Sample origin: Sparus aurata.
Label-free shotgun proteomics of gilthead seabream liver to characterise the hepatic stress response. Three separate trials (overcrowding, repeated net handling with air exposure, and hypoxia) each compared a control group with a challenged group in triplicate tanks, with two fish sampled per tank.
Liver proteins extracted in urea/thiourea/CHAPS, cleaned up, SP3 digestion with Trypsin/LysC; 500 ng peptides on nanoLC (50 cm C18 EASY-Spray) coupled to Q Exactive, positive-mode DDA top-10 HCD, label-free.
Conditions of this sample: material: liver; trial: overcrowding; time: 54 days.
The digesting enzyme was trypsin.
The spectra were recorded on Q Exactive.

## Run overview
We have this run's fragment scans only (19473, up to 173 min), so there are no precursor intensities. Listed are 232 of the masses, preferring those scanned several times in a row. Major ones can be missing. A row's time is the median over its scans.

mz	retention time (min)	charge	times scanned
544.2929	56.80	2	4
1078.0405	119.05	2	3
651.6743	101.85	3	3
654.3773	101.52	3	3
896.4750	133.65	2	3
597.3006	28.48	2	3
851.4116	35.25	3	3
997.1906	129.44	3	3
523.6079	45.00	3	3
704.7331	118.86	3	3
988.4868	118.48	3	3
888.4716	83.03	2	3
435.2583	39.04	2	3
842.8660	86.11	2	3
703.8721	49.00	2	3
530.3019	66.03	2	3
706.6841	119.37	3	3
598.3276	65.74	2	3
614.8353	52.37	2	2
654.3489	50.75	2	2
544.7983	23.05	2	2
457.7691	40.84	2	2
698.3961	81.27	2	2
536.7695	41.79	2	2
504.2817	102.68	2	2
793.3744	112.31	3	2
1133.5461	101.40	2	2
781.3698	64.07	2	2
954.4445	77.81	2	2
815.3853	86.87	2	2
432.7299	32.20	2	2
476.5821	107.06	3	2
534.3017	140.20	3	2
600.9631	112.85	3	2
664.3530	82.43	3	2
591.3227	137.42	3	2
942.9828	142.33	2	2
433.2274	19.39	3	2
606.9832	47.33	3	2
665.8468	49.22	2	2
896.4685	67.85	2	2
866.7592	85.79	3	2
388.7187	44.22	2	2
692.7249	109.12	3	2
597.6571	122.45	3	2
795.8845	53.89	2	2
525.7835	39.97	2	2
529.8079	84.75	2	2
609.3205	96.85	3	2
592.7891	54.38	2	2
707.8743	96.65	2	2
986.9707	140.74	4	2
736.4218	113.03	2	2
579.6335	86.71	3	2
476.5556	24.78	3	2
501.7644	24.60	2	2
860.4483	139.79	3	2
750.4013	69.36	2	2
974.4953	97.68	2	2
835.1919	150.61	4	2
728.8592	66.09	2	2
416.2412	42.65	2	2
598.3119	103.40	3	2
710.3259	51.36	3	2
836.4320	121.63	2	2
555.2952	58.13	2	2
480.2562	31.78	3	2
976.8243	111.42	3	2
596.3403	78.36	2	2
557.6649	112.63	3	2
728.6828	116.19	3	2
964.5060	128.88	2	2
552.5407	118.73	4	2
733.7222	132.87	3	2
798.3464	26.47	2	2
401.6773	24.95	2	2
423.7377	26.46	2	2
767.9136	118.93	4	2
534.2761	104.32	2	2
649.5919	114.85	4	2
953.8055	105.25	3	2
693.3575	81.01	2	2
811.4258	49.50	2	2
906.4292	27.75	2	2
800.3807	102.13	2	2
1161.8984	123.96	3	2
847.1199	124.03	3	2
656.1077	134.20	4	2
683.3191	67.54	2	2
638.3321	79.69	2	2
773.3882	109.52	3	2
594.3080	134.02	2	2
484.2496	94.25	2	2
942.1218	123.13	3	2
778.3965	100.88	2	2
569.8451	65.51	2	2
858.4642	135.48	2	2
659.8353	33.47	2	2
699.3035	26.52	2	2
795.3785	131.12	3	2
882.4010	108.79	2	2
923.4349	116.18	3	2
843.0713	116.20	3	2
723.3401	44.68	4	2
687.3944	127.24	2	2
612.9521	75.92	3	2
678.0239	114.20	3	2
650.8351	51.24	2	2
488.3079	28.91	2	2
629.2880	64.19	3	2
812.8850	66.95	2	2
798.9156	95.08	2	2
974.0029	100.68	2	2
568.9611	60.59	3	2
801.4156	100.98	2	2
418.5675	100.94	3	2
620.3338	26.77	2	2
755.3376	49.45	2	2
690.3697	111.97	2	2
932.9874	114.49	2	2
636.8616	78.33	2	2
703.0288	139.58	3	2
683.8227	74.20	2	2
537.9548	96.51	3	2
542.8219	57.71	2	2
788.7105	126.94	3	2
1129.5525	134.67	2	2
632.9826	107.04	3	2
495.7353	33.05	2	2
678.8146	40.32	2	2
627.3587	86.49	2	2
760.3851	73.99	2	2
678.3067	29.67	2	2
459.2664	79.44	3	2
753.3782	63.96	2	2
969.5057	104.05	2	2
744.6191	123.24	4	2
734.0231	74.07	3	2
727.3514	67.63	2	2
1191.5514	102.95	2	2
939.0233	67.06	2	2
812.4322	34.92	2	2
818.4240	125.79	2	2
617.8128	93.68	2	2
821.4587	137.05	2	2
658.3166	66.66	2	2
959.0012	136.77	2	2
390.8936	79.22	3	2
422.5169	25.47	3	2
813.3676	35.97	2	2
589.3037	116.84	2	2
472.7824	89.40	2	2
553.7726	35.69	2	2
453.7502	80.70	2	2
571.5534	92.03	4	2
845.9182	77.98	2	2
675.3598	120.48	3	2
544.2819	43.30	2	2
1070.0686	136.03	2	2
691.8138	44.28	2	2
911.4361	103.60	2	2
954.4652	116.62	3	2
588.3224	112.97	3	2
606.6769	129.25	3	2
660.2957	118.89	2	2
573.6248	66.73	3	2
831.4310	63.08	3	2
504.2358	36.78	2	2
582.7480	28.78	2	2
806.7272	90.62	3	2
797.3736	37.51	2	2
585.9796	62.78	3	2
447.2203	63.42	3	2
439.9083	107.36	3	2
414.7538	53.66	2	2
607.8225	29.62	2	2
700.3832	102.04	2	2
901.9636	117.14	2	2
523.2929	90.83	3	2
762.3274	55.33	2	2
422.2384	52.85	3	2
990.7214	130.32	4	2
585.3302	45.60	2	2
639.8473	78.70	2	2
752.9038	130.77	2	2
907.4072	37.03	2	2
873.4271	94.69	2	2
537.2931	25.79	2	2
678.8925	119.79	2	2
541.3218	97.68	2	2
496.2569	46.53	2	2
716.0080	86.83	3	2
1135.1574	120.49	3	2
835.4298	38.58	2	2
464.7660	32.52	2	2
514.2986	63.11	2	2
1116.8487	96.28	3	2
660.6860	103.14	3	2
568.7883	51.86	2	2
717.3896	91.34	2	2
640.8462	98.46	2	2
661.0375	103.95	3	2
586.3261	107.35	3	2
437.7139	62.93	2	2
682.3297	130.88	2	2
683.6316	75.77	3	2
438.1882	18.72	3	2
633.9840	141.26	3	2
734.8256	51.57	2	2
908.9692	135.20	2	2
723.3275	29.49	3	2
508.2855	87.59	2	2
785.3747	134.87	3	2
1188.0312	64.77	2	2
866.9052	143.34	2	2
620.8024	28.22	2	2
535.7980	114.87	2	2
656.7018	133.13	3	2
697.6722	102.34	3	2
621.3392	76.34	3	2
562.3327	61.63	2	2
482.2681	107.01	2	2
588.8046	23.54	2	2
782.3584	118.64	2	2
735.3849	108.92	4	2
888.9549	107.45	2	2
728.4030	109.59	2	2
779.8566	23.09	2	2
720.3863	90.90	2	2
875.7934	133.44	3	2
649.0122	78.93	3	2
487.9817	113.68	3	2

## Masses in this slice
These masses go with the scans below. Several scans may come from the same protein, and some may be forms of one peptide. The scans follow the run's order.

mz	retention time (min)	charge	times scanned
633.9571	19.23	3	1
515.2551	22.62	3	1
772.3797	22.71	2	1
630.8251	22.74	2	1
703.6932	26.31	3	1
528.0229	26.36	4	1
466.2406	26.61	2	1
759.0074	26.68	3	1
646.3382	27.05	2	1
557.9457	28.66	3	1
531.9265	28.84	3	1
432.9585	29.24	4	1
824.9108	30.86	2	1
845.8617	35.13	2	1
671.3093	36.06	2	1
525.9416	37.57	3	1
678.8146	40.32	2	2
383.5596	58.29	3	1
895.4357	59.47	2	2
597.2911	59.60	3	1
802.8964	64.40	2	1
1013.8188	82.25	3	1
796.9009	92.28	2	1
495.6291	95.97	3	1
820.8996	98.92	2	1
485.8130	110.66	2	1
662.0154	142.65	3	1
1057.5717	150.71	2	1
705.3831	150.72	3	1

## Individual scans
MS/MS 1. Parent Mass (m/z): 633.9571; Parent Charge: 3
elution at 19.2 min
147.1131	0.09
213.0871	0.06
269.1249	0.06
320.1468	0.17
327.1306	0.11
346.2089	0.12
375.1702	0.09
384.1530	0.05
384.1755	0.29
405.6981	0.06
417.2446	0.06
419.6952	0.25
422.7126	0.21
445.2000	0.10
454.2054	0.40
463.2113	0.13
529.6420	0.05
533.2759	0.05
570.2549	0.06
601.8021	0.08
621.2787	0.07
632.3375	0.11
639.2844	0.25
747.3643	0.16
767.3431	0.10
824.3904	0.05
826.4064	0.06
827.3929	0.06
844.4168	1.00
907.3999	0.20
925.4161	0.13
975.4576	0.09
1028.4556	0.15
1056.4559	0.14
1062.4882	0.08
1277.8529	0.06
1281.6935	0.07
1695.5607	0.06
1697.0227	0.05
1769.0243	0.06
Shortlist: {"ERHTDQASMPDNTAAQK": "99%"}
Source protein: Myosin-9 (MYH9, A0A671YF98)
Identified fragments: {"147.1131": "y(1)", "213.0871": "internal PD", "269.1249": "b(2)-NH3", "320.1468": "b(5)^2+", "327.1306": "internal PDN", "346.2089": "y(3)", "375.1702": "b(6)-H2O^2+", "384.1755": "b(6)^2+", "417.2446": "y(4)", "419.6952": "b(7)^2+", "422.7126": "y(8)^2+", "454.2054": "b(8)-H2O^2+", "463.2113": "b(8)^2+", "570.2549": "internal PDNTAA", "621.2787": "b(5)-H2O", "632.3375": "y(6)", "639.2844": "b(5)", "747.3643": "y(7)", "767.3431": "b(6)", "826.4064": "y(8)-H2O", "827.3929": "y(8)-NH3", "844.4168": "y(8)", "907.3999": "b(8)-H2O", "925.4161": "b(8)", "975.4576": "y(9)", "1028.4556": "a(9)", "1056.4559": "b(9)", "1062.4882": "y(10)"}

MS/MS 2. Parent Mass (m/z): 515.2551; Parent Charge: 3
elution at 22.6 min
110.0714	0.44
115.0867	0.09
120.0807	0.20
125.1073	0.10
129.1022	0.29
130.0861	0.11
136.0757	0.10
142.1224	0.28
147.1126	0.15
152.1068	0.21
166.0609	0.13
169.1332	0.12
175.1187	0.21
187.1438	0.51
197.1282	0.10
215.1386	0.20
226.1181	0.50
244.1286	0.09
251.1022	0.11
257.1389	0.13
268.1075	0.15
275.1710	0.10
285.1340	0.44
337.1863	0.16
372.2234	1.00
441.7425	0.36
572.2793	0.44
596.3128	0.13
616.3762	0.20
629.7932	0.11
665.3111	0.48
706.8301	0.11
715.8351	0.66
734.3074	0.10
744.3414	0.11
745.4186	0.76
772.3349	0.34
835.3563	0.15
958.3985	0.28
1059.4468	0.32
Shortlist: {"LTADFREDSHPQK": "99%"}
Source protein: Aspartate aminotransferase (GOT1, A0A671WT87)
Identified fragments: {"110.0714": "imm H", "120.0807": "imm F", "129.1022": "y(1)-H2O", "130.0861": "y(1)-NH3", "147.1126": "y(1)", "187.1438": "a(2)", "197.1282": "b(2)-H2O", "215.1386": "b(2)", "226.1181": "internal PQ", "275.1710": "y(2)", "372.2234": "y(3)", "572.2793": "y(9)^2+", "596.3128": "y(5)", "629.7932": "y(10)^2+", "665.3111": "y(11)^2+", "706.8301": "y(12)-H2O^2+", "715.8351": "y(12)^2+"}

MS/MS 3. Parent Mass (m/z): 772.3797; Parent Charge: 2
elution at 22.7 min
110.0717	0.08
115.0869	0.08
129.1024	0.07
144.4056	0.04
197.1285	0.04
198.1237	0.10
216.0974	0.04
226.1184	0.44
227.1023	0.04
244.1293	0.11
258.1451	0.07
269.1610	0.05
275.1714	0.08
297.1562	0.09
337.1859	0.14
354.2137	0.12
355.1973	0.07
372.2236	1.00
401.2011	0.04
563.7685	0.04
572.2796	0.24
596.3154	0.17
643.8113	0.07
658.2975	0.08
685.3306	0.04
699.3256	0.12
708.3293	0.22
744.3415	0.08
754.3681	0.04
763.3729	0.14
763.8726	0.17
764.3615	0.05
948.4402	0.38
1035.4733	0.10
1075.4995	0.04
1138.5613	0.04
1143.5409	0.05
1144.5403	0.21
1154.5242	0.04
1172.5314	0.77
Same neutral mass as scan 2, at another charge and at about the same time. The peaks in common include that scan's y(2), y(3), y(5) and y(9)^2+.
Shortlist: {"LTADFREDSHPQK": "99%"}
Source protein: Aspartate aminotransferase (GOT1, A0A671WT87)
Identified fragments: {"110.0717": "imm H", "129.1024": "y(1)-H2O", "197.1285": "b(2)-H2O", "198.1237": "internal PQ-CO", "226.1184": "internal PQ", "258.1451": "y(2)-NH3", "275.1714": "y(2)", "354.2137": "y(3)-H2O", "355.1973": "y(3)-NH3", "372.2236": "y(3)", "401.2011": "b(4)", "563.7685": "y(9)-NH3^2+", "572.2796": "y(9)^2+", "596.3154": "y(5)", "699.3256": "b(12)^2+", "763.3729": "parent-H2O^2+", "763.8726": "parent-H2O^2+ 13C", "948.4402": "b(8)", "1035.4733": "b(9)", "1144.5403": "a(10)", "1154.5242": "b(10)-H2O", "1172.5314": "b(10)"}

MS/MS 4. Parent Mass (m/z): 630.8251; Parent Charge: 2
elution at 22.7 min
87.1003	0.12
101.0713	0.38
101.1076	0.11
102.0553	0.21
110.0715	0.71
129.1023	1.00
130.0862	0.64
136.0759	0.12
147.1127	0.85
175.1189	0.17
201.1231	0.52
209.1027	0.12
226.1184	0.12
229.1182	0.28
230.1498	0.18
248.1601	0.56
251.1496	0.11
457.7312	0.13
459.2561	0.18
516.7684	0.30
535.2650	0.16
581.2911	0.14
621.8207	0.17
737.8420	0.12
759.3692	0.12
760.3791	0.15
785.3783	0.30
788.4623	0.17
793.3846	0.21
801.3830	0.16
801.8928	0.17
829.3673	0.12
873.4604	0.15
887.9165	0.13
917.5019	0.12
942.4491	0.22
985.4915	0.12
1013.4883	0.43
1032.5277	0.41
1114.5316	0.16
Shortlist: {"VEDEARELATK": "99%"}
Source protein: Interferon-induced protein with tetratricopeptide repeats 1-like (LOC115590993, A0A671URK2)
Identified fragments: {"101.1076": "imm K", "102.0553": "imm E", "129.1023": "y(1)-H2O", "130.0862": "y(1)-NH3", "147.1127": "y(1)", "201.1231": "a(2)", "229.1182": "b(2)", "230.1498": "y(2)-H2O", "248.1601": "y(2)", "459.2561": "y(8)^2+", "516.7684": "y(9)^2+", "581.2911": "y(10)^2+", "621.8207": "parent-H2O^2+", "788.4623": "y(7)", "829.3673": "b(7)", "917.5019": "y(8)", "942.4491": "b(8)", "985.4915": "a(9)", "1013.4883": "b(9)", "1032.5277": "y(9)", "1114.5316": "b(10)"}

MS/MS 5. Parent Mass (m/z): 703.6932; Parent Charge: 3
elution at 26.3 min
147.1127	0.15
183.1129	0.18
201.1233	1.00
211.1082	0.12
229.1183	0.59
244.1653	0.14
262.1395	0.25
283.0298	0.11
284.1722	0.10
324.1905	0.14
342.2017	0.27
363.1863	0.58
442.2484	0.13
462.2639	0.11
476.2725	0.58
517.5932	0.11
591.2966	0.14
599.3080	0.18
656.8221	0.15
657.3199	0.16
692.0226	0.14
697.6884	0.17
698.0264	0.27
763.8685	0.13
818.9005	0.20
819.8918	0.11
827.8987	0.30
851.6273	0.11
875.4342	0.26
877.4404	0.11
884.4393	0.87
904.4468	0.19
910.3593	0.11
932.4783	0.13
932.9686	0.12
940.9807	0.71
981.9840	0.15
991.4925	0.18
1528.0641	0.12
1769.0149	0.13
Shortlist: {"EVILQVDDERRNTEQHK": "99%"}
Source protein: Myosin-9 (MYH9, A0A671YF98)
Identified fragments: {"147.1127": "y(1)", "201.1233": "a(2)", "211.1082": "b(2)-H2O", "229.1183": "b(2)", "284.1722": "y(2)", "324.1905": "b(3)-H2O", "342.2017": "b(3)", "442.2484": "internal ERR", "599.3080": "b(10)^2+", "656.8221": "y(10)^2+", "657.3199": "y(10)^2+ 13C", "697.6884": "parent-H2O^3+", "698.0264": "parent-H2O^3+ 13C", "763.8685": "y(12)^2+", "827.8987": "y(13)^2+", "875.4342": "y(14)-H2O^2+", "884.4393": "y(14)^2+", "904.4468": "b(15)-H2O^2+", "940.9807": "y(15)^2+", "981.9840": "b(16)^2+"}

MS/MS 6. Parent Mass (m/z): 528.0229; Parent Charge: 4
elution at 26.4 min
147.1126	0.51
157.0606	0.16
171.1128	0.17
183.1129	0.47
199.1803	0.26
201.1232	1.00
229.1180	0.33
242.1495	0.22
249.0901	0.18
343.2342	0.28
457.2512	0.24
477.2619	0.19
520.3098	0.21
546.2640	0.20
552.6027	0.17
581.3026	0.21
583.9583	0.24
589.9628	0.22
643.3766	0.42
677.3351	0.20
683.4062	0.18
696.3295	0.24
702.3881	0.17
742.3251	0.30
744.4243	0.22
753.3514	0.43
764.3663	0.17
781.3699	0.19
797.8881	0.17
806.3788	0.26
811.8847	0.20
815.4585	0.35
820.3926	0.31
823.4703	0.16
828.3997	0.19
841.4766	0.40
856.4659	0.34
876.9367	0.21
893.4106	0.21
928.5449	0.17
Shortlist: {"EVILQVDDERRNTEQHK": "60%"}
Source protein: Myosin-9 (MYH9, A0A671YF98), if the peptide is right
Identified fragments: {"147.1126": "y(1)", "201.1232": "a(2)", "229.1180": "b(2)", "589.9628": "y(14)^3+"}

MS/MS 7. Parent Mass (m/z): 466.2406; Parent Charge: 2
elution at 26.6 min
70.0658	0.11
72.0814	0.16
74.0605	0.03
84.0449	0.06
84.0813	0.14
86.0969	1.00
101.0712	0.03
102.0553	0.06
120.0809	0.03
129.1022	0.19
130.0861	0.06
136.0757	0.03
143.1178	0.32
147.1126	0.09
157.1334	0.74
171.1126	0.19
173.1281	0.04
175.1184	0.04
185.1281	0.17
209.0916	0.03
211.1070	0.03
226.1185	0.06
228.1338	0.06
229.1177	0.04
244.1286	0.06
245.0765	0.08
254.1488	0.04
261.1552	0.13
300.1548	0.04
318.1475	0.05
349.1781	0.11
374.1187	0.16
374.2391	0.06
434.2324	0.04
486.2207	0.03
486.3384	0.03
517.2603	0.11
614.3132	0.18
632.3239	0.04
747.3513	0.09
Shortlist: {"ALDEEINK": "99%"}
Source protein: glutamine--fructose-6-phosphate transaminase (isomerizing) (GFPT1, A0A671UJ77)
Identified fragments: {"84.0449": "imm E-H2O", "84.0813": "imm K-NH3", "86.0969": "imm L/I", "102.0553": "imm E", "129.1022": "y(1)-H2O", "130.0861": "y(1)-NH3", "147.1126": "y(1)", "157.1334": "a(2)", "185.1281": "b(2)", "228.1338": "internal IN", "229.1177": "internal LD", "244.1286": "y(2)-NH3", "245.0765": "internal DE", "261.1552": "y(2)", "300.1548": "b(3)", "374.1187": "internal DEE", "374.2391": "y(3)", "486.2207": "internal EEIN", "614.3132": "y(5)-H2O", "632.3239": "y(5)", "747.3513": "y(6)"}

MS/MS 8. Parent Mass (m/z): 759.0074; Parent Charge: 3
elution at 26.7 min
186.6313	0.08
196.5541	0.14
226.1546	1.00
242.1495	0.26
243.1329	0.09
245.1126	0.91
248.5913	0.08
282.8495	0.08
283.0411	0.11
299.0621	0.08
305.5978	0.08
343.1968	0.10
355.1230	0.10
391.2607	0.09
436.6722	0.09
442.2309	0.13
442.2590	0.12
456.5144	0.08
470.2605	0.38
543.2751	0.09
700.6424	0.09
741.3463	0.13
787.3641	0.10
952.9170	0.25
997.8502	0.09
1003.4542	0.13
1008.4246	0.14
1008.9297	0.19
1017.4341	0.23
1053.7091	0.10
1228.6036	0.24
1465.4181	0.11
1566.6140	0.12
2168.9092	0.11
Shortlist: {"AGIESDEESEPKSETSEPKPE": "90%"}
Source protein: Myosin-9 (MYH9, A0A671YF98)
Identified fragments: {"226.1546": "internal PK", "242.1495": "b(3)", "243.1329": "internal IE", "245.1126": "y(2)", "442.2309": "internal SEPK", "470.2605": "y(4)", "543.2751": "internal PKSET", "787.3641": "y(14)^2+", "952.9170": "y(17)^2+", "1003.4542": "y(9)", "1008.4246": "y(18)-H2O^2+", "1008.9297": "y(18)-NH3^2+", "1017.4341": "y(18)^2+", "1228.6036": "y(11)"}

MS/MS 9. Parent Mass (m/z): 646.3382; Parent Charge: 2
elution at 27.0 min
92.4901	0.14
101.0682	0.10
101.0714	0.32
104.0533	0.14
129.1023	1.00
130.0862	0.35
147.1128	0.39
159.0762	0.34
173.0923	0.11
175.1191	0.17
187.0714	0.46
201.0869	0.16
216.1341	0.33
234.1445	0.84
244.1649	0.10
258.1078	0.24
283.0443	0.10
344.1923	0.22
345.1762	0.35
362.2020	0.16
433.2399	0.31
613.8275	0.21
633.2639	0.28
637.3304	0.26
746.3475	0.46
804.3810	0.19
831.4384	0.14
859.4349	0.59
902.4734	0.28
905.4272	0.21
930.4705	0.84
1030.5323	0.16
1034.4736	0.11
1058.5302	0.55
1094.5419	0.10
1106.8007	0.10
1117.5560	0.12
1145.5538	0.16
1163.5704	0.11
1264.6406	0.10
Shortlist: {"MSREEILAQSK": "99%"}
Source protein: Myosin-9 (MYH9, A0A671YF98)
Identified fragments: {"101.0714": "imm Q", "104.0533": "imm M", "129.1023": "y(1)-H2O", "130.0862": "y(1)-NH3", "147.1128": "y(1)", "216.1341": "y(2)-H2O", "234.1445": "y(2)", "344.1923": "y(3)-H2O", "345.1762": "y(3)-NH3", "362.2020": "y(3)", "433.2399": "y(4)", "633.2639": "b(5)", "637.3304": "parent-H2O^2+", "746.3475": "b(6)", "831.4384": "a(7)", "859.4349": "b(7)", "902.4734": "a(8)", "930.4705": "b(8)", "1030.5323": "a(9)", "1058.5302": "b(9)", "1145.5538": "b(10)"}
Likely also present: DAAETDENIASR (2+, m/z 646.29): y(1) 175.1191, b(2) 187.0714, b(3) 258.1078, y(7) 804.3810, y(8) 905.4272, y(9) 1034.4736

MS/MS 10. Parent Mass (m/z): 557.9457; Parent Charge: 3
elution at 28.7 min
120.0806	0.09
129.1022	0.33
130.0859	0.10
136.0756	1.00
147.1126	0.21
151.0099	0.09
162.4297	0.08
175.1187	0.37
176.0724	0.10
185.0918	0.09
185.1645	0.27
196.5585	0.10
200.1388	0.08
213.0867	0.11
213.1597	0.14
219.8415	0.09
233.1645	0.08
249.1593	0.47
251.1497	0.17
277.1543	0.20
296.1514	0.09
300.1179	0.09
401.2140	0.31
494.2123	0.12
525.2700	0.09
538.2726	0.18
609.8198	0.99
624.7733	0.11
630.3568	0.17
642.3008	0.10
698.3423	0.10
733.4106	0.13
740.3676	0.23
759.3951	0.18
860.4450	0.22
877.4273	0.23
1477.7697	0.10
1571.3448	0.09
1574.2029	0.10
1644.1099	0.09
Shortlist: {"LYLNQYHTTHPER": "99%"}
Source protein: GDP-mannose pyrophosphorylase Aa (GMPPA, A0A671XKA4)
Identified fragments: {"136.0756": "imm Y", "175.1187": "y(1)", "249.1593": "a(2)", "277.1543": "b(2)", "401.2140": "y(3)", "538.2726": "y(4)", "698.3423": "y(11)^2+", "740.3676": "y(6)", "877.4273": "y(7)"}

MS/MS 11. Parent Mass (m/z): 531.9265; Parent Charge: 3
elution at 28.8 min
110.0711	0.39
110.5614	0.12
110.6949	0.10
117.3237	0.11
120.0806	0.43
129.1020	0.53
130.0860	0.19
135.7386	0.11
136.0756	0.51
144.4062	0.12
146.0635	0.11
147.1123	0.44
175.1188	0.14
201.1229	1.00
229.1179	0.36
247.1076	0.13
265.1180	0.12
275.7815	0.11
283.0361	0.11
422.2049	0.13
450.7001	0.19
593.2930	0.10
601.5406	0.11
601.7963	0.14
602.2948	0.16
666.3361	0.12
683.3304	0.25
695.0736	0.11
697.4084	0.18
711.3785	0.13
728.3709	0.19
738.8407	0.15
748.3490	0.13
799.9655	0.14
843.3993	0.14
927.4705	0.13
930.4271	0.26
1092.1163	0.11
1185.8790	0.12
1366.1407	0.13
Shortlist: {"VEYGFADDRHSAVK": "90%"}
Source protein: UDP-glucose ceramide glucosyltransferase-like 1 (UGGT1, A0A671YMB6)
Identified fragments: {"110.0711": "imm H", "120.0806": "imm F", "129.1020": "y(1)-H2O", "130.0860": "y(1)-NH3", "136.0756": "imm Y", "147.1123": "y(1)", "201.1229": "a(2)", "229.1179": "b(2)", "601.7963": "y(11)^2+", "602.2948": "y(11)^2+ 13C", "683.3304": "y(12)^2+", "697.4084": "y(6)", "738.8407": "y(13)-H2O^2+", "927.4705": "y(8)"}

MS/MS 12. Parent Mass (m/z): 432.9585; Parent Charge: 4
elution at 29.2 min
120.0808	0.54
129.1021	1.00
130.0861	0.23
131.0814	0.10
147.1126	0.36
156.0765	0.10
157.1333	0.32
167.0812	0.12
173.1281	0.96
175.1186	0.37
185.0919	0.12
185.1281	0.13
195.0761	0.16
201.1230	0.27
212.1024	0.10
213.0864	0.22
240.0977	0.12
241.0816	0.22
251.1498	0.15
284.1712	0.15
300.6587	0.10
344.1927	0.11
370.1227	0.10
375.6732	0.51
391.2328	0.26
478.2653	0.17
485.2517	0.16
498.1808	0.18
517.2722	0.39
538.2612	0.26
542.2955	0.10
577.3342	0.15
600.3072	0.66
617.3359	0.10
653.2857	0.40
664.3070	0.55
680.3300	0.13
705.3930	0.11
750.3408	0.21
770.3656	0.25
Shortlist: {"QEEEMLAKDEELHK": "90%"}
Source protein: Myosin-9 (MYH9, A0A671YF98)
Identified fragments: {"129.1021": "y(1)-H2O", "130.0861": "y(1)-NH3", "147.1126": "y(1)", "240.0977": "b(2)-H2O", "241.0816": "b(2)-NH3", "284.1712": "y(2)", "370.1227": "b(3)-NH3", "485.2517": "y(8)^2+", "498.1808": "b(4)-H2O", "770.3656": "y(6)"}

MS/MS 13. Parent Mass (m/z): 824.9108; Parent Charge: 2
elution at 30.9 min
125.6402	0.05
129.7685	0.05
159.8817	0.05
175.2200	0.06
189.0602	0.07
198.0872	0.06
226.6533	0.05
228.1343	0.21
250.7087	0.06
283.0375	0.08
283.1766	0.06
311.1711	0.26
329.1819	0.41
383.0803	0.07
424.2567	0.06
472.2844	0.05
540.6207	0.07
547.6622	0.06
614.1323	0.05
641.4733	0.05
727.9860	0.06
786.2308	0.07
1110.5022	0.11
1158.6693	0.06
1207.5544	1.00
Shortlist: {"LNTLPSSSTSASGSPSR": "90%"}
Source protein: SRC kinase signaling inhibitor 1 (SRCIN1, A0A671Y204)
Identified fragments: {"228.1343": "b(2)", "311.1711": "b(3)-H2O", "329.1819": "b(3)", "424.2567": "b(4)-H2O", "1110.5022": "y(12)", "1207.5544": "y(13)"}

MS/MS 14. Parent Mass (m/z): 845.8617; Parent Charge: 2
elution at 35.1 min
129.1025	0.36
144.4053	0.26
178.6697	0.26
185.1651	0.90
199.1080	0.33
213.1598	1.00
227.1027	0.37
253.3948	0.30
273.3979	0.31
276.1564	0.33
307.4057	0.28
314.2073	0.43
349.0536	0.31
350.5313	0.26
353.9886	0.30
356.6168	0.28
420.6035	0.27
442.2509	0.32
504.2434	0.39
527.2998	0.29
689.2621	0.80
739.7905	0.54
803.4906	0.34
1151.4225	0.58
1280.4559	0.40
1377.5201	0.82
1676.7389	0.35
Shortlist: {"LVTPEDDEEEEEEK": "90%"}
Source protein: Protein VAC14 homolog (VAC14, A0A671XQQ6)
Identified fragments: {"129.1025": "y(1)-H2O", "185.1651": "a(2)", "199.1080": "internal TP", "213.1598": "b(2)", "227.1027": "internal PE", "276.1564": "y(2)", "314.2073": "b(3)", "689.2621": "y(11)^2+", "739.7905": "y(12)^2+", "1151.4225": "y(9)", "1280.4559": "y(10)", "1377.5201": "y(11)"}

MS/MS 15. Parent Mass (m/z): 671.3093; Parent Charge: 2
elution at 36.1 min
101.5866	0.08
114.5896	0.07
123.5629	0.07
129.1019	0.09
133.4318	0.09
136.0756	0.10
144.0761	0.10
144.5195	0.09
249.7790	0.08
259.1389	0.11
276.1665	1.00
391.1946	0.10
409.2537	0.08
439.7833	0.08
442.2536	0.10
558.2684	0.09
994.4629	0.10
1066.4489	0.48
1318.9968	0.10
Shortlist: {"EMYRELEDTR": "60%"}
Source protein: Myosin-9 (MYH9, A0A671YF98), if the peptide is right
Identified fragments: {"136.0756": "imm Y", "259.1389": "y(2)-NH3", "276.1665": "y(2)", "391.1946": "y(3)", "1066.4489": "b(8)"}

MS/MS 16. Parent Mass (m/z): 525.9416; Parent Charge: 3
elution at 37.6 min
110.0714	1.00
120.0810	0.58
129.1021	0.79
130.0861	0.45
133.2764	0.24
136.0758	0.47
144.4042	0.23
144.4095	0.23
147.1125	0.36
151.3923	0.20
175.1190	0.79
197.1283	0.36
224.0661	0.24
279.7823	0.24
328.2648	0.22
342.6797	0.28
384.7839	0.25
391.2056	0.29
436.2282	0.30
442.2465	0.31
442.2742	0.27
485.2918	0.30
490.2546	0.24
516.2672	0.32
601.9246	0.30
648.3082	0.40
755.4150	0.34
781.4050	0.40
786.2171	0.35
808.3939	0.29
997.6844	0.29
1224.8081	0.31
Shortlist: no peptide assigned

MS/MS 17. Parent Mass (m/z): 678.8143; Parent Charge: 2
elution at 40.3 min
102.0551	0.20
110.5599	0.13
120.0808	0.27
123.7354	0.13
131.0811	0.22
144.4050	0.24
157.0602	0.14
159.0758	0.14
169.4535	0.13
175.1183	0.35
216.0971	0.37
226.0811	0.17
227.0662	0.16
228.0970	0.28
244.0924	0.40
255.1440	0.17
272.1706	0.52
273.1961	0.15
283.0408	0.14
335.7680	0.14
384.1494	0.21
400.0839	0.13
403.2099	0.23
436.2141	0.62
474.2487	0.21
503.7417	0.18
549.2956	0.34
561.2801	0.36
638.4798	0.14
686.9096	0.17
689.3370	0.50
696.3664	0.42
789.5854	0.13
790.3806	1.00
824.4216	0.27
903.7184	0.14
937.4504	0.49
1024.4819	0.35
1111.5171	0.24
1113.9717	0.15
Shortlist: {"ASSSSFTQSAMPR": "99%"}
Source protein: Filamin B (FLNB, A0A671XU40)
Identified fragments: {"120.0808": "imm F", "131.0811": "a(2)", "159.0758": "b(2)", "175.1183": "y(1)", "216.0971": "internal QS", "228.0970": "b(3)-H2O", "255.1440": "y(2)-NH3", "272.1706": "y(2)", "403.2099": "y(3)", "474.2487": "y(4)", "503.7417": "y(9)-H2O^2+", "561.2801": "y(5)", "689.3370": "y(6)", "790.3806": "y(7)", "937.4504": "y(8)", "1024.4819": "y(9)", "1111.5171": "y(10)"}

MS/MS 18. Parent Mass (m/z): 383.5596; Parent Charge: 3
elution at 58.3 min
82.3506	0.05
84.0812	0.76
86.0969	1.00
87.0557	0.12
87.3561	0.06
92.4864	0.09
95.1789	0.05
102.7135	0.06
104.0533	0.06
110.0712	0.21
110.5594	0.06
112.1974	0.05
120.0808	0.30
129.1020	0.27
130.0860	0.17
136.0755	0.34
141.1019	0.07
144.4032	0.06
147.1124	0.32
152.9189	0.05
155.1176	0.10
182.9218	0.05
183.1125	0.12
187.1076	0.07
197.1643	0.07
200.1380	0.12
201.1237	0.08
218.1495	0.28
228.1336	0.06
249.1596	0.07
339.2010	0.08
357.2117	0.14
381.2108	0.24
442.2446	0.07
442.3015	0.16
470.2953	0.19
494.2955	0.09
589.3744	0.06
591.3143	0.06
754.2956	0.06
Shortlist: {"KIDLANIYAK": "65%", "KIDLANLYAK": "35%"}
The sequence fits with Ile and with Leu.
Source protein: Interferon-induced protein with tetratricopeptide repeats 1-like (LOC115590993, A0A671URK2)
Identified fragments under the best match: {"84.0812": "imm K-NH3", "86.0969": "imm L/I", "87.0557": "imm N", "129.1020": "y(1)-H2O", "130.0860": "y(1)-NH3", "136.0755": "imm Y", "147.1124": "y(1)", "200.1380": "y(2)-H2O", "201.1237": "y(2)-NH3", "218.1495": "y(2)", "228.1336": "internal NI", "339.2010": "b(3)-H2O", "357.2117": "b(3)", "381.2108": "y(3)", "442.3015": "a(4)", "470.2953": "b(4)", "494.2955": "y(4)", "591.3143": "y(5)-NH3"}

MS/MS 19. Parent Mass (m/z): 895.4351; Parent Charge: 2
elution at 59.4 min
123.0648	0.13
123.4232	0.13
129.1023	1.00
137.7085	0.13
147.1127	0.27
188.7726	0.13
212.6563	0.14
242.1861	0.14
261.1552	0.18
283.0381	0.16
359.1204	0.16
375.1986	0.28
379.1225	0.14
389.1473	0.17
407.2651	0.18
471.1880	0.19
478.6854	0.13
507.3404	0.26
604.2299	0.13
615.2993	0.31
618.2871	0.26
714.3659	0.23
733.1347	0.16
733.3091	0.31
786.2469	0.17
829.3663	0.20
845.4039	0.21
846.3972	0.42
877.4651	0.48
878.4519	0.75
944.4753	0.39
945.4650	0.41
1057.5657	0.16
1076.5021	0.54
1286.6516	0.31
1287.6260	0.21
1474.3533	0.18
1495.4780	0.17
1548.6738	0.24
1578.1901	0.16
Shortlist: {"KIEEDVMVLDDQNNK": "99%"}
Source protein: Myosin-9 (MYH9, A0A671YF98)
Identified fragments: {"129.1023": "y(1)-H2O", "147.1127": "y(1)", "242.1861": "b(2)", "261.1552": "y(2)", "359.1204": "internal DDQ", "375.1986": "y(3)", "615.2993": "b(5)", "618.2871": "y(5)", "714.3659": "b(6)", "733.3091": "y(6)", "829.3663": "y(7)-NH3", "845.4039": "b(7)", "846.3972": "y(7)", "944.4753": "b(8)", "945.4650": "y(8)", "1057.5657": "b(9)", "1076.5021": "y(9)", "1287.6260": "b(11)", "1548.6738": "y(13)"}

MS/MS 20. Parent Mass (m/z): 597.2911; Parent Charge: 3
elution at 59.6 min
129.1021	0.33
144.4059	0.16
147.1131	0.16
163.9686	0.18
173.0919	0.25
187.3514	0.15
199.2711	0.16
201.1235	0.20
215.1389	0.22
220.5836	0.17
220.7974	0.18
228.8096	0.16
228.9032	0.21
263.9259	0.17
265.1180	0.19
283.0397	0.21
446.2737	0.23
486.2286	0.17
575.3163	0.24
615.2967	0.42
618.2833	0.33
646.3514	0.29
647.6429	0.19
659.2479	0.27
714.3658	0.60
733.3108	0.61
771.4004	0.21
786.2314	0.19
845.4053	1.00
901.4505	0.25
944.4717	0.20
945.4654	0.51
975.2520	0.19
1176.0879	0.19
Same neutral mass as scan 19, at another charge and at about the same time. Shared peaks include scan 19's b(5), b(6), b(7), b(8), y(1), y(5), y(6) and y(8).
Shortlist: {"KIEEDVMVLDDQNNK": "99%"}
Source protein: Myosin-9 (MYH9, A0A671YF98)
Identified fragments: {"129.1021": "y(1)-H2O", "147.1131": "y(1)", "486.2286": "y(4)-NH3", "615.2967": "b(5)", "618.2833": "y(5)", "714.3658": "b(6)", "733.3108": "y(6)", "845.4053": "b(7)", "944.4717": "b(8)", "945.4654": "y(8)"}

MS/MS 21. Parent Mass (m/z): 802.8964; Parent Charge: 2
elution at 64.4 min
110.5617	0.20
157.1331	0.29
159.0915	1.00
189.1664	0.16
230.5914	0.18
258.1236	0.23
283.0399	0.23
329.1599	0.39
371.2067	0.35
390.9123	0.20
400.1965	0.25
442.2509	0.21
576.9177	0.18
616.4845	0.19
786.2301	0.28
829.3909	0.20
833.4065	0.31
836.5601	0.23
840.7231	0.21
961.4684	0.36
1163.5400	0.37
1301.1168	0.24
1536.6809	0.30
Shortlist: {"AIWAAMQTQSANNAK": "90%"}
Source protein: UDP-glucose ceramide glucosyltransferase-like 1 (UGGT1, A0A671YMB6)
Identified fragments: {"157.1331": "a(2)", "159.0915": "imm W", "258.1236": "internal WA", "329.1599": "internal WAA", "371.2067": "b(3)", "442.2509": "b(4)", "833.4065": "y(8)", "961.4684": "y(9)", "1163.5400": "y(11)"}

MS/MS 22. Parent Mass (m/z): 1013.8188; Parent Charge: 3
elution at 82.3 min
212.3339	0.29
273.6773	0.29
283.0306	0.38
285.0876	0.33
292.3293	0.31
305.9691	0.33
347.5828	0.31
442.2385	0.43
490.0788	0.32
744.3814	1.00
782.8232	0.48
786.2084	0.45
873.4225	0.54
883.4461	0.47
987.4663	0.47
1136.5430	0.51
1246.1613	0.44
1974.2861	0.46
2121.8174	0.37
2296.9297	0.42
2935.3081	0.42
Shortlist: {"GPARPPSSMPASPGYTQLEQNEPMNNLR": "60%"}
Source protein: Soluble calcium-activated nucleotidase 1 (CANT1, A0A671YTD1), if the peptide is right
Identified fragments: {"744.3814": "y(6)", "873.4225": "y(7)", "987.4663": "y(8)", "1136.5430": "b(12)"}

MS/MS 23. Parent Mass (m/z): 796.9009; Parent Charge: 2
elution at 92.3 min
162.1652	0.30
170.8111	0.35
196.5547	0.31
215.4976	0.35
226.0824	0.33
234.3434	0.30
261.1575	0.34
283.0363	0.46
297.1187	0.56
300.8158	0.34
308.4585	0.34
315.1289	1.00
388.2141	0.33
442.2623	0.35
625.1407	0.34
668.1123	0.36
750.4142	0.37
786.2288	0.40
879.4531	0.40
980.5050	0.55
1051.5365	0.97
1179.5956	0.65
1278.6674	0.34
Shortlist: {"ENAVQATELVSFER": "90%"}
Source protein: C1q domain-containing protein (A0A671U0U7)
Identified fragments: {"226.0824": "b(2)-H2O", "297.1187": "b(3)-H2O", "315.1289": "b(3)", "750.4142": "y(6)", "879.4531": "y(7)", "980.5050": "y(8)", "1051.5365": "y(9)", "1179.5956": "y(10)", "1278.6674": "y(11)"}

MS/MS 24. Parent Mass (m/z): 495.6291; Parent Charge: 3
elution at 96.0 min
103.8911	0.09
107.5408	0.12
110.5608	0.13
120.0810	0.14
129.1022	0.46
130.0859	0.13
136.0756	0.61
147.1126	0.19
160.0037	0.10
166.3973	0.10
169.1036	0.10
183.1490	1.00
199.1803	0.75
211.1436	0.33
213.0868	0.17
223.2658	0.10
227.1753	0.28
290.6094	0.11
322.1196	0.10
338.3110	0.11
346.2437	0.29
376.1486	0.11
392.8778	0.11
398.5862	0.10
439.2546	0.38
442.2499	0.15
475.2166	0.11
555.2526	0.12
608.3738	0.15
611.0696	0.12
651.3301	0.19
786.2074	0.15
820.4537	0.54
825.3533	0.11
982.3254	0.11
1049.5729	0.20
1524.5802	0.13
Shortlist: {"LLPILDPDYVAKK": "90%"}
Source protein: Short chain dehydrogenase/reductase family 16C, member 5a (SDR16C5, A0A671UCQ9)
Identified fragments: {"129.1022": "y(1)-H2O", "130.0859": "y(1)-NH3", "136.0756": "imm Y", "147.1126": "y(1)", "199.1803": "a(2)", "227.1753": "b(2)", "346.2437": "y(3)", "376.1486": "internal PDY", "439.2546": "internal PILD", "475.2166": "internal PDYV", "608.3738": "y(5)", "651.3301": "internal PILDPD", "820.4537": "y(7)"}

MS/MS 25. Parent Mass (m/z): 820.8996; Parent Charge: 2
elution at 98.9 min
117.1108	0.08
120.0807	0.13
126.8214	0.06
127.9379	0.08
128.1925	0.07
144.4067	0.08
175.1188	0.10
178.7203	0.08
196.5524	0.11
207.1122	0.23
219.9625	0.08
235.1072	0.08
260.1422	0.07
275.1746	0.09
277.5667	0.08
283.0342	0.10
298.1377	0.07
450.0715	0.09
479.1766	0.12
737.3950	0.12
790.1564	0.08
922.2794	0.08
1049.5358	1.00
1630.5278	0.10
Shortlist: {"SFEDLPSQAQSYIR": "90%"}
Source protein: Adenylosuccinate synthetase (adssl, A0A671TPA6)
Identified fragments: {"120.0807": "imm F", "175.1188": "y(1)", "207.1122": "a(2)", "235.1072": "b(2)", "479.1766": "b(4)", "737.3950": "y(6)", "1049.5358": "y(9)"}

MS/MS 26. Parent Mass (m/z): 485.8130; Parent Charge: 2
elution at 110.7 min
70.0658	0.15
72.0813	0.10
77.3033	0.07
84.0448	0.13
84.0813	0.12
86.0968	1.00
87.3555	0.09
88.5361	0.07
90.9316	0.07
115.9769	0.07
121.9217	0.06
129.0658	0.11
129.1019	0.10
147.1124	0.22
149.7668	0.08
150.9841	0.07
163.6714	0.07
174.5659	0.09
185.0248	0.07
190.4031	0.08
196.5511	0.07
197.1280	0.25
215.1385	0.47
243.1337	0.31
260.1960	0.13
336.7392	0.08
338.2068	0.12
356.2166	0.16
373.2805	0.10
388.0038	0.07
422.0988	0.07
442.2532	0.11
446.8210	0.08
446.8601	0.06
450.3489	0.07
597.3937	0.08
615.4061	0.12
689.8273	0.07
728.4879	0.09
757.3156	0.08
Shortlist: {"EILEILIK": "99%"}
Source protein: glutamine--fructose-6-phosphate transaminase (isomerizing) (GFPT1, A0A671UJ77)
Identified fragments: {"84.0448": "imm E-H2O", "84.0813": "imm K-NH3", "86.0968": "imm L/I", "129.1019": "y(1)-H2O", "147.1124": "y(1)", "215.1385": "a(2)", "243.1337": "b(2)", "260.1960": "y(2)", "338.2068": "b(3)-H2O", "356.2166": "b(3)", "373.2805": "y(3)", "597.3937": "y(5)-H2O", "615.4061": "y(5)", "728.4879": "y(6)"}

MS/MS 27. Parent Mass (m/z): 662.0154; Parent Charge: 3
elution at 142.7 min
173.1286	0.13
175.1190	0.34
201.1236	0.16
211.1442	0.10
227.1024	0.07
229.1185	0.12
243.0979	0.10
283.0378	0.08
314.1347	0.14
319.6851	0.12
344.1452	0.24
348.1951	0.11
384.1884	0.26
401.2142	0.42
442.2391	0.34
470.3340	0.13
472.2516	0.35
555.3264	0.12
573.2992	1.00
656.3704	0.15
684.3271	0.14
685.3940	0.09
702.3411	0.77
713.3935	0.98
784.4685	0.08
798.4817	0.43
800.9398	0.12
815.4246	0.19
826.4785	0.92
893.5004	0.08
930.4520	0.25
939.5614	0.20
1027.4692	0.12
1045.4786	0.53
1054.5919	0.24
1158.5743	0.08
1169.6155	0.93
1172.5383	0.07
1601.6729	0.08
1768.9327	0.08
Shortlist: {"RGLDITGLLDDLETAPER": "99%"}
Source protein: Aspartate aminotransferase (GOT1, A0A671WT87)
Identified fragments: {"175.1190": "y(1)", "201.1236": "internal LD-CO", "227.1024": "internal PE", "229.1185": "internal LD", "319.6851": "b(6)-H2O^2+", "344.1452": "internal LDD", "348.1951": "b(7)-H2O^2+", "384.1884": "y(3)-NH3", "401.2142": "y(3)", "442.2391": "b(4)", "472.2516": "y(4)", "555.3264": "b(5)", "573.2992": "y(5)", "656.3704": "b(6)", "684.3271": "y(6)-H2O", "685.3940": "a(7)", "702.3411": "y(6)", "713.3935": "b(7)", "798.4817": "a(8)", "815.4246": "y(7)", "826.4785": "b(8)", "930.4520": "y(8)", "939.5614": "b(9)", "1027.4692": "y(9)-H2O", "1045.4786": "y(9)", "1054.5919": "b(10)", "1169.6155": "b(11)"}

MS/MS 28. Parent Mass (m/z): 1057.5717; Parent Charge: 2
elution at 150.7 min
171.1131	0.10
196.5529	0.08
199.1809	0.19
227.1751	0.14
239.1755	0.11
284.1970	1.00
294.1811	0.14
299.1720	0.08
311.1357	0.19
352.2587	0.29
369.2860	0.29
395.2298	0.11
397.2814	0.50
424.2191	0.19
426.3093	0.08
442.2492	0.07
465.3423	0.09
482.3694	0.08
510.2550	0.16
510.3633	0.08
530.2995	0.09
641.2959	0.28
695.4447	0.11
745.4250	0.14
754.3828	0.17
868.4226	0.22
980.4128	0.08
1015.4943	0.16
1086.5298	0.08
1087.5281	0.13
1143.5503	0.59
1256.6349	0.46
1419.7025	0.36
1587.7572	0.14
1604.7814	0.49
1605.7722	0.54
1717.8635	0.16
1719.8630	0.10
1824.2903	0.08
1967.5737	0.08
Shortlist: {"LGILLGQYLGAFNLMDTFK": "99%"}
Source protein: Short chain dehydrogenase/reductase family 16C, member 5a (SDR16C5, A0A671UCQ9)
Identified fragments: {"171.1131": "b(2)", "199.1809": "internal IL-CO", "227.1751": "internal IL", "284.1970": "b(3)", "294.1811": "y(2)", "299.1720": "internal LGQ", "369.2860": "a(4)", "395.2298": "y(3)", "397.2814": "b(4)", "482.3694": "a(5)", "510.2550": "y(4)", "510.3633": "b(5)", "641.2959": "y(5)", "695.4447": "b(7)", "754.3828": "y(6)", "868.4226": "y(7)", "1015.4943": "y(8)", "1086.5298": "y(9)", "1143.5503": "y(10)", "1256.6349": "y(11)", "1419.7025": "y(12)", "1587.7572": "y(14)-NH3", "1604.7814": "y(14)", "1605.7722": "y(14) 13C", "1717.8635": "y(15)"}

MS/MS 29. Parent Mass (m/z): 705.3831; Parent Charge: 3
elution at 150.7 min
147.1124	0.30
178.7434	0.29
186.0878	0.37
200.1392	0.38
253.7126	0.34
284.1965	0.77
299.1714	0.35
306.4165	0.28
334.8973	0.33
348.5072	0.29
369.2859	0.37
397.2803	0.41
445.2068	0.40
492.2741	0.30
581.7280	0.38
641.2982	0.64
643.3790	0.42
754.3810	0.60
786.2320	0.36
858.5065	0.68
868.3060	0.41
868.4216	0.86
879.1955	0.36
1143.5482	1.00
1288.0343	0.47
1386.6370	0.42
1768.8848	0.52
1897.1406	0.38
Same neutral mass as scan 28, at another charge and at about the same time. The peaks in common include scan 28's b(3), b(4), y(5), y(6), y(7) and y(10).
Shortlist: {"LGILLGQYLGAFNLMDTFK": "90%"}
Source protein: Short chain dehydrogenase/reductase family 16C, member 5a (SDR16C5, A0A671UCQ9)
Identified fragments: {"147.1124": "y(1)", "186.0878": "internal GQ", "284.1965": "b(3)", "299.1714": "internal LGQ", "369.2859": "a(4)", "397.2803": "b(4)", "641.2982": "y(5)", "754.3810": "y(6)", "858.5065": "b(8)", "868.4216": "y(7)", "1143.5482": "y(10)"}

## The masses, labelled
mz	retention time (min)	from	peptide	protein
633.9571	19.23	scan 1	ERHTDQASMPDNTAAQK	MYH9
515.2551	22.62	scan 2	LTADFREDSHPQK	GOT1
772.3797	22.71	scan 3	LTADFREDSHPQK	GOT1
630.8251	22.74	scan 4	VEDEARELATK	Interferon-induced protein with tetratricopeptide repeats 1-like (A0A671URK2)
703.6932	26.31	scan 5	EVILQVDDERRNTEQHK	MYH9
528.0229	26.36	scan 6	EVILQVDDERRNTEQHK (uncertain)	MYH9, if the peptide is right
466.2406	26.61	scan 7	ALDEEINK	GFPT1
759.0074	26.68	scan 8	AGIESDEESEPKSETSEPKPE	MYH9
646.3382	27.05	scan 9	MSREEILAQSK	MYH9
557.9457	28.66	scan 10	LYLNQYHTTHPER	GMPPA
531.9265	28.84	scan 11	VEYGFADDRHSAVK	UGGT1
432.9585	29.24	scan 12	QEEEMLAKDEELHK	MYH9
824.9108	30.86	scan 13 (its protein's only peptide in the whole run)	LNTLPSSSTSASGSPSR	SRCIN1 (rests on one peptide)
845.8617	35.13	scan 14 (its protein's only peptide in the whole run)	LVTPEDDEEEEEEK	VAC14 (rests on one peptide)
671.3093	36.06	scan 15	EMYRELEDTR (uncertain)	MYH9, if the peptide is right
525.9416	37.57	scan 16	unlabelled	-
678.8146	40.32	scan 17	ASSSSFTQSAMPR	FLNB
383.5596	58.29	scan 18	KIDLANIYAK (I or L uncertain)	Interferon-induced protein with tetratricopeptide repeats 1-like (A0A671URK2)
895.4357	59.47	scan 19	KIEEDVMVLDDQNNK	MYH9
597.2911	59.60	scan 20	KIEEDVMVLDDQNNK	MYH9
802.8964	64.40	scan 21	AIWAAMQTQSANNAK	UGGT1
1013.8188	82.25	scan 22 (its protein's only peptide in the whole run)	GPARPPSSMPASPGYTQLEQNEPMNNLR (uncertain)	CANT1, if the peptide is right (rests on one peptide)
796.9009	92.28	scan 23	ENAVQATELVSFER	C1q domain-containing protein (A0A671U0U7)
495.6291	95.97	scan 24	LLPILDPDYVAKK	SDR16C5
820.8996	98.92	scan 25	SFEDLPSQAQSYIR	adssl
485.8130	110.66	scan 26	EILEILIK	GFPT1
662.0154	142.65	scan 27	RGLDITGLLDDLETAPER	GOT1
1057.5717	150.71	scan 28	LGILLGQYLGAFNLMDTFK	SDR16C5
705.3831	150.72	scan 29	LGILLGQYLGAFNLMDTFK	SDR16C5

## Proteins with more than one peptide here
- Scans 1, 5, 8, 9, 12, 19 and 20: 6 peptides of Myosin-9 (MYH9, A0A671YF98). These scans cover residues 358-374, 852-865, 984-998, 1663-1673, 1850-1866 and 1941-1961 of its 1961 residues. Scans 6 and 15 may belong here too.
- Scans 2, 3 and 27: 2 peptides of Aspartate aminotransferase (GOT1, A0A671WT87). These scans cover residues 22-34 and 168-185 of its 414 residues.
- Scans 4 and 18: 2 peptides of Interferon-induced protein with tetratricopeptide repeats 1-like (LOC115590993, A0A671URK2). These scans cover residues 230-240 and 332-341 of its 436 residues.
- Scans 7 and 26: 2 peptides of glutamine--fructose-6-phosphate transaminase (isomerizing) (GFPT1, A0A671UJ77). These scans cover residues 18-25 and 68-75 of its 682 residues.
- Scans 11 and 21: 2 peptides of UDP-glucose ceramide glucosyltransferase-like 1 (UGGT1, A0A671YMB6). These scans cover residues 804-818 and 955-968 of its 1539 residues.
- Scans 24, 28 and 29: 2 peptides of Short chain dehydrogenase/reductase family 16C, member 5a (SDR16C5, A0A671UCQ9). These scans cover residues 237-249 and 281-299 of its 306 residues.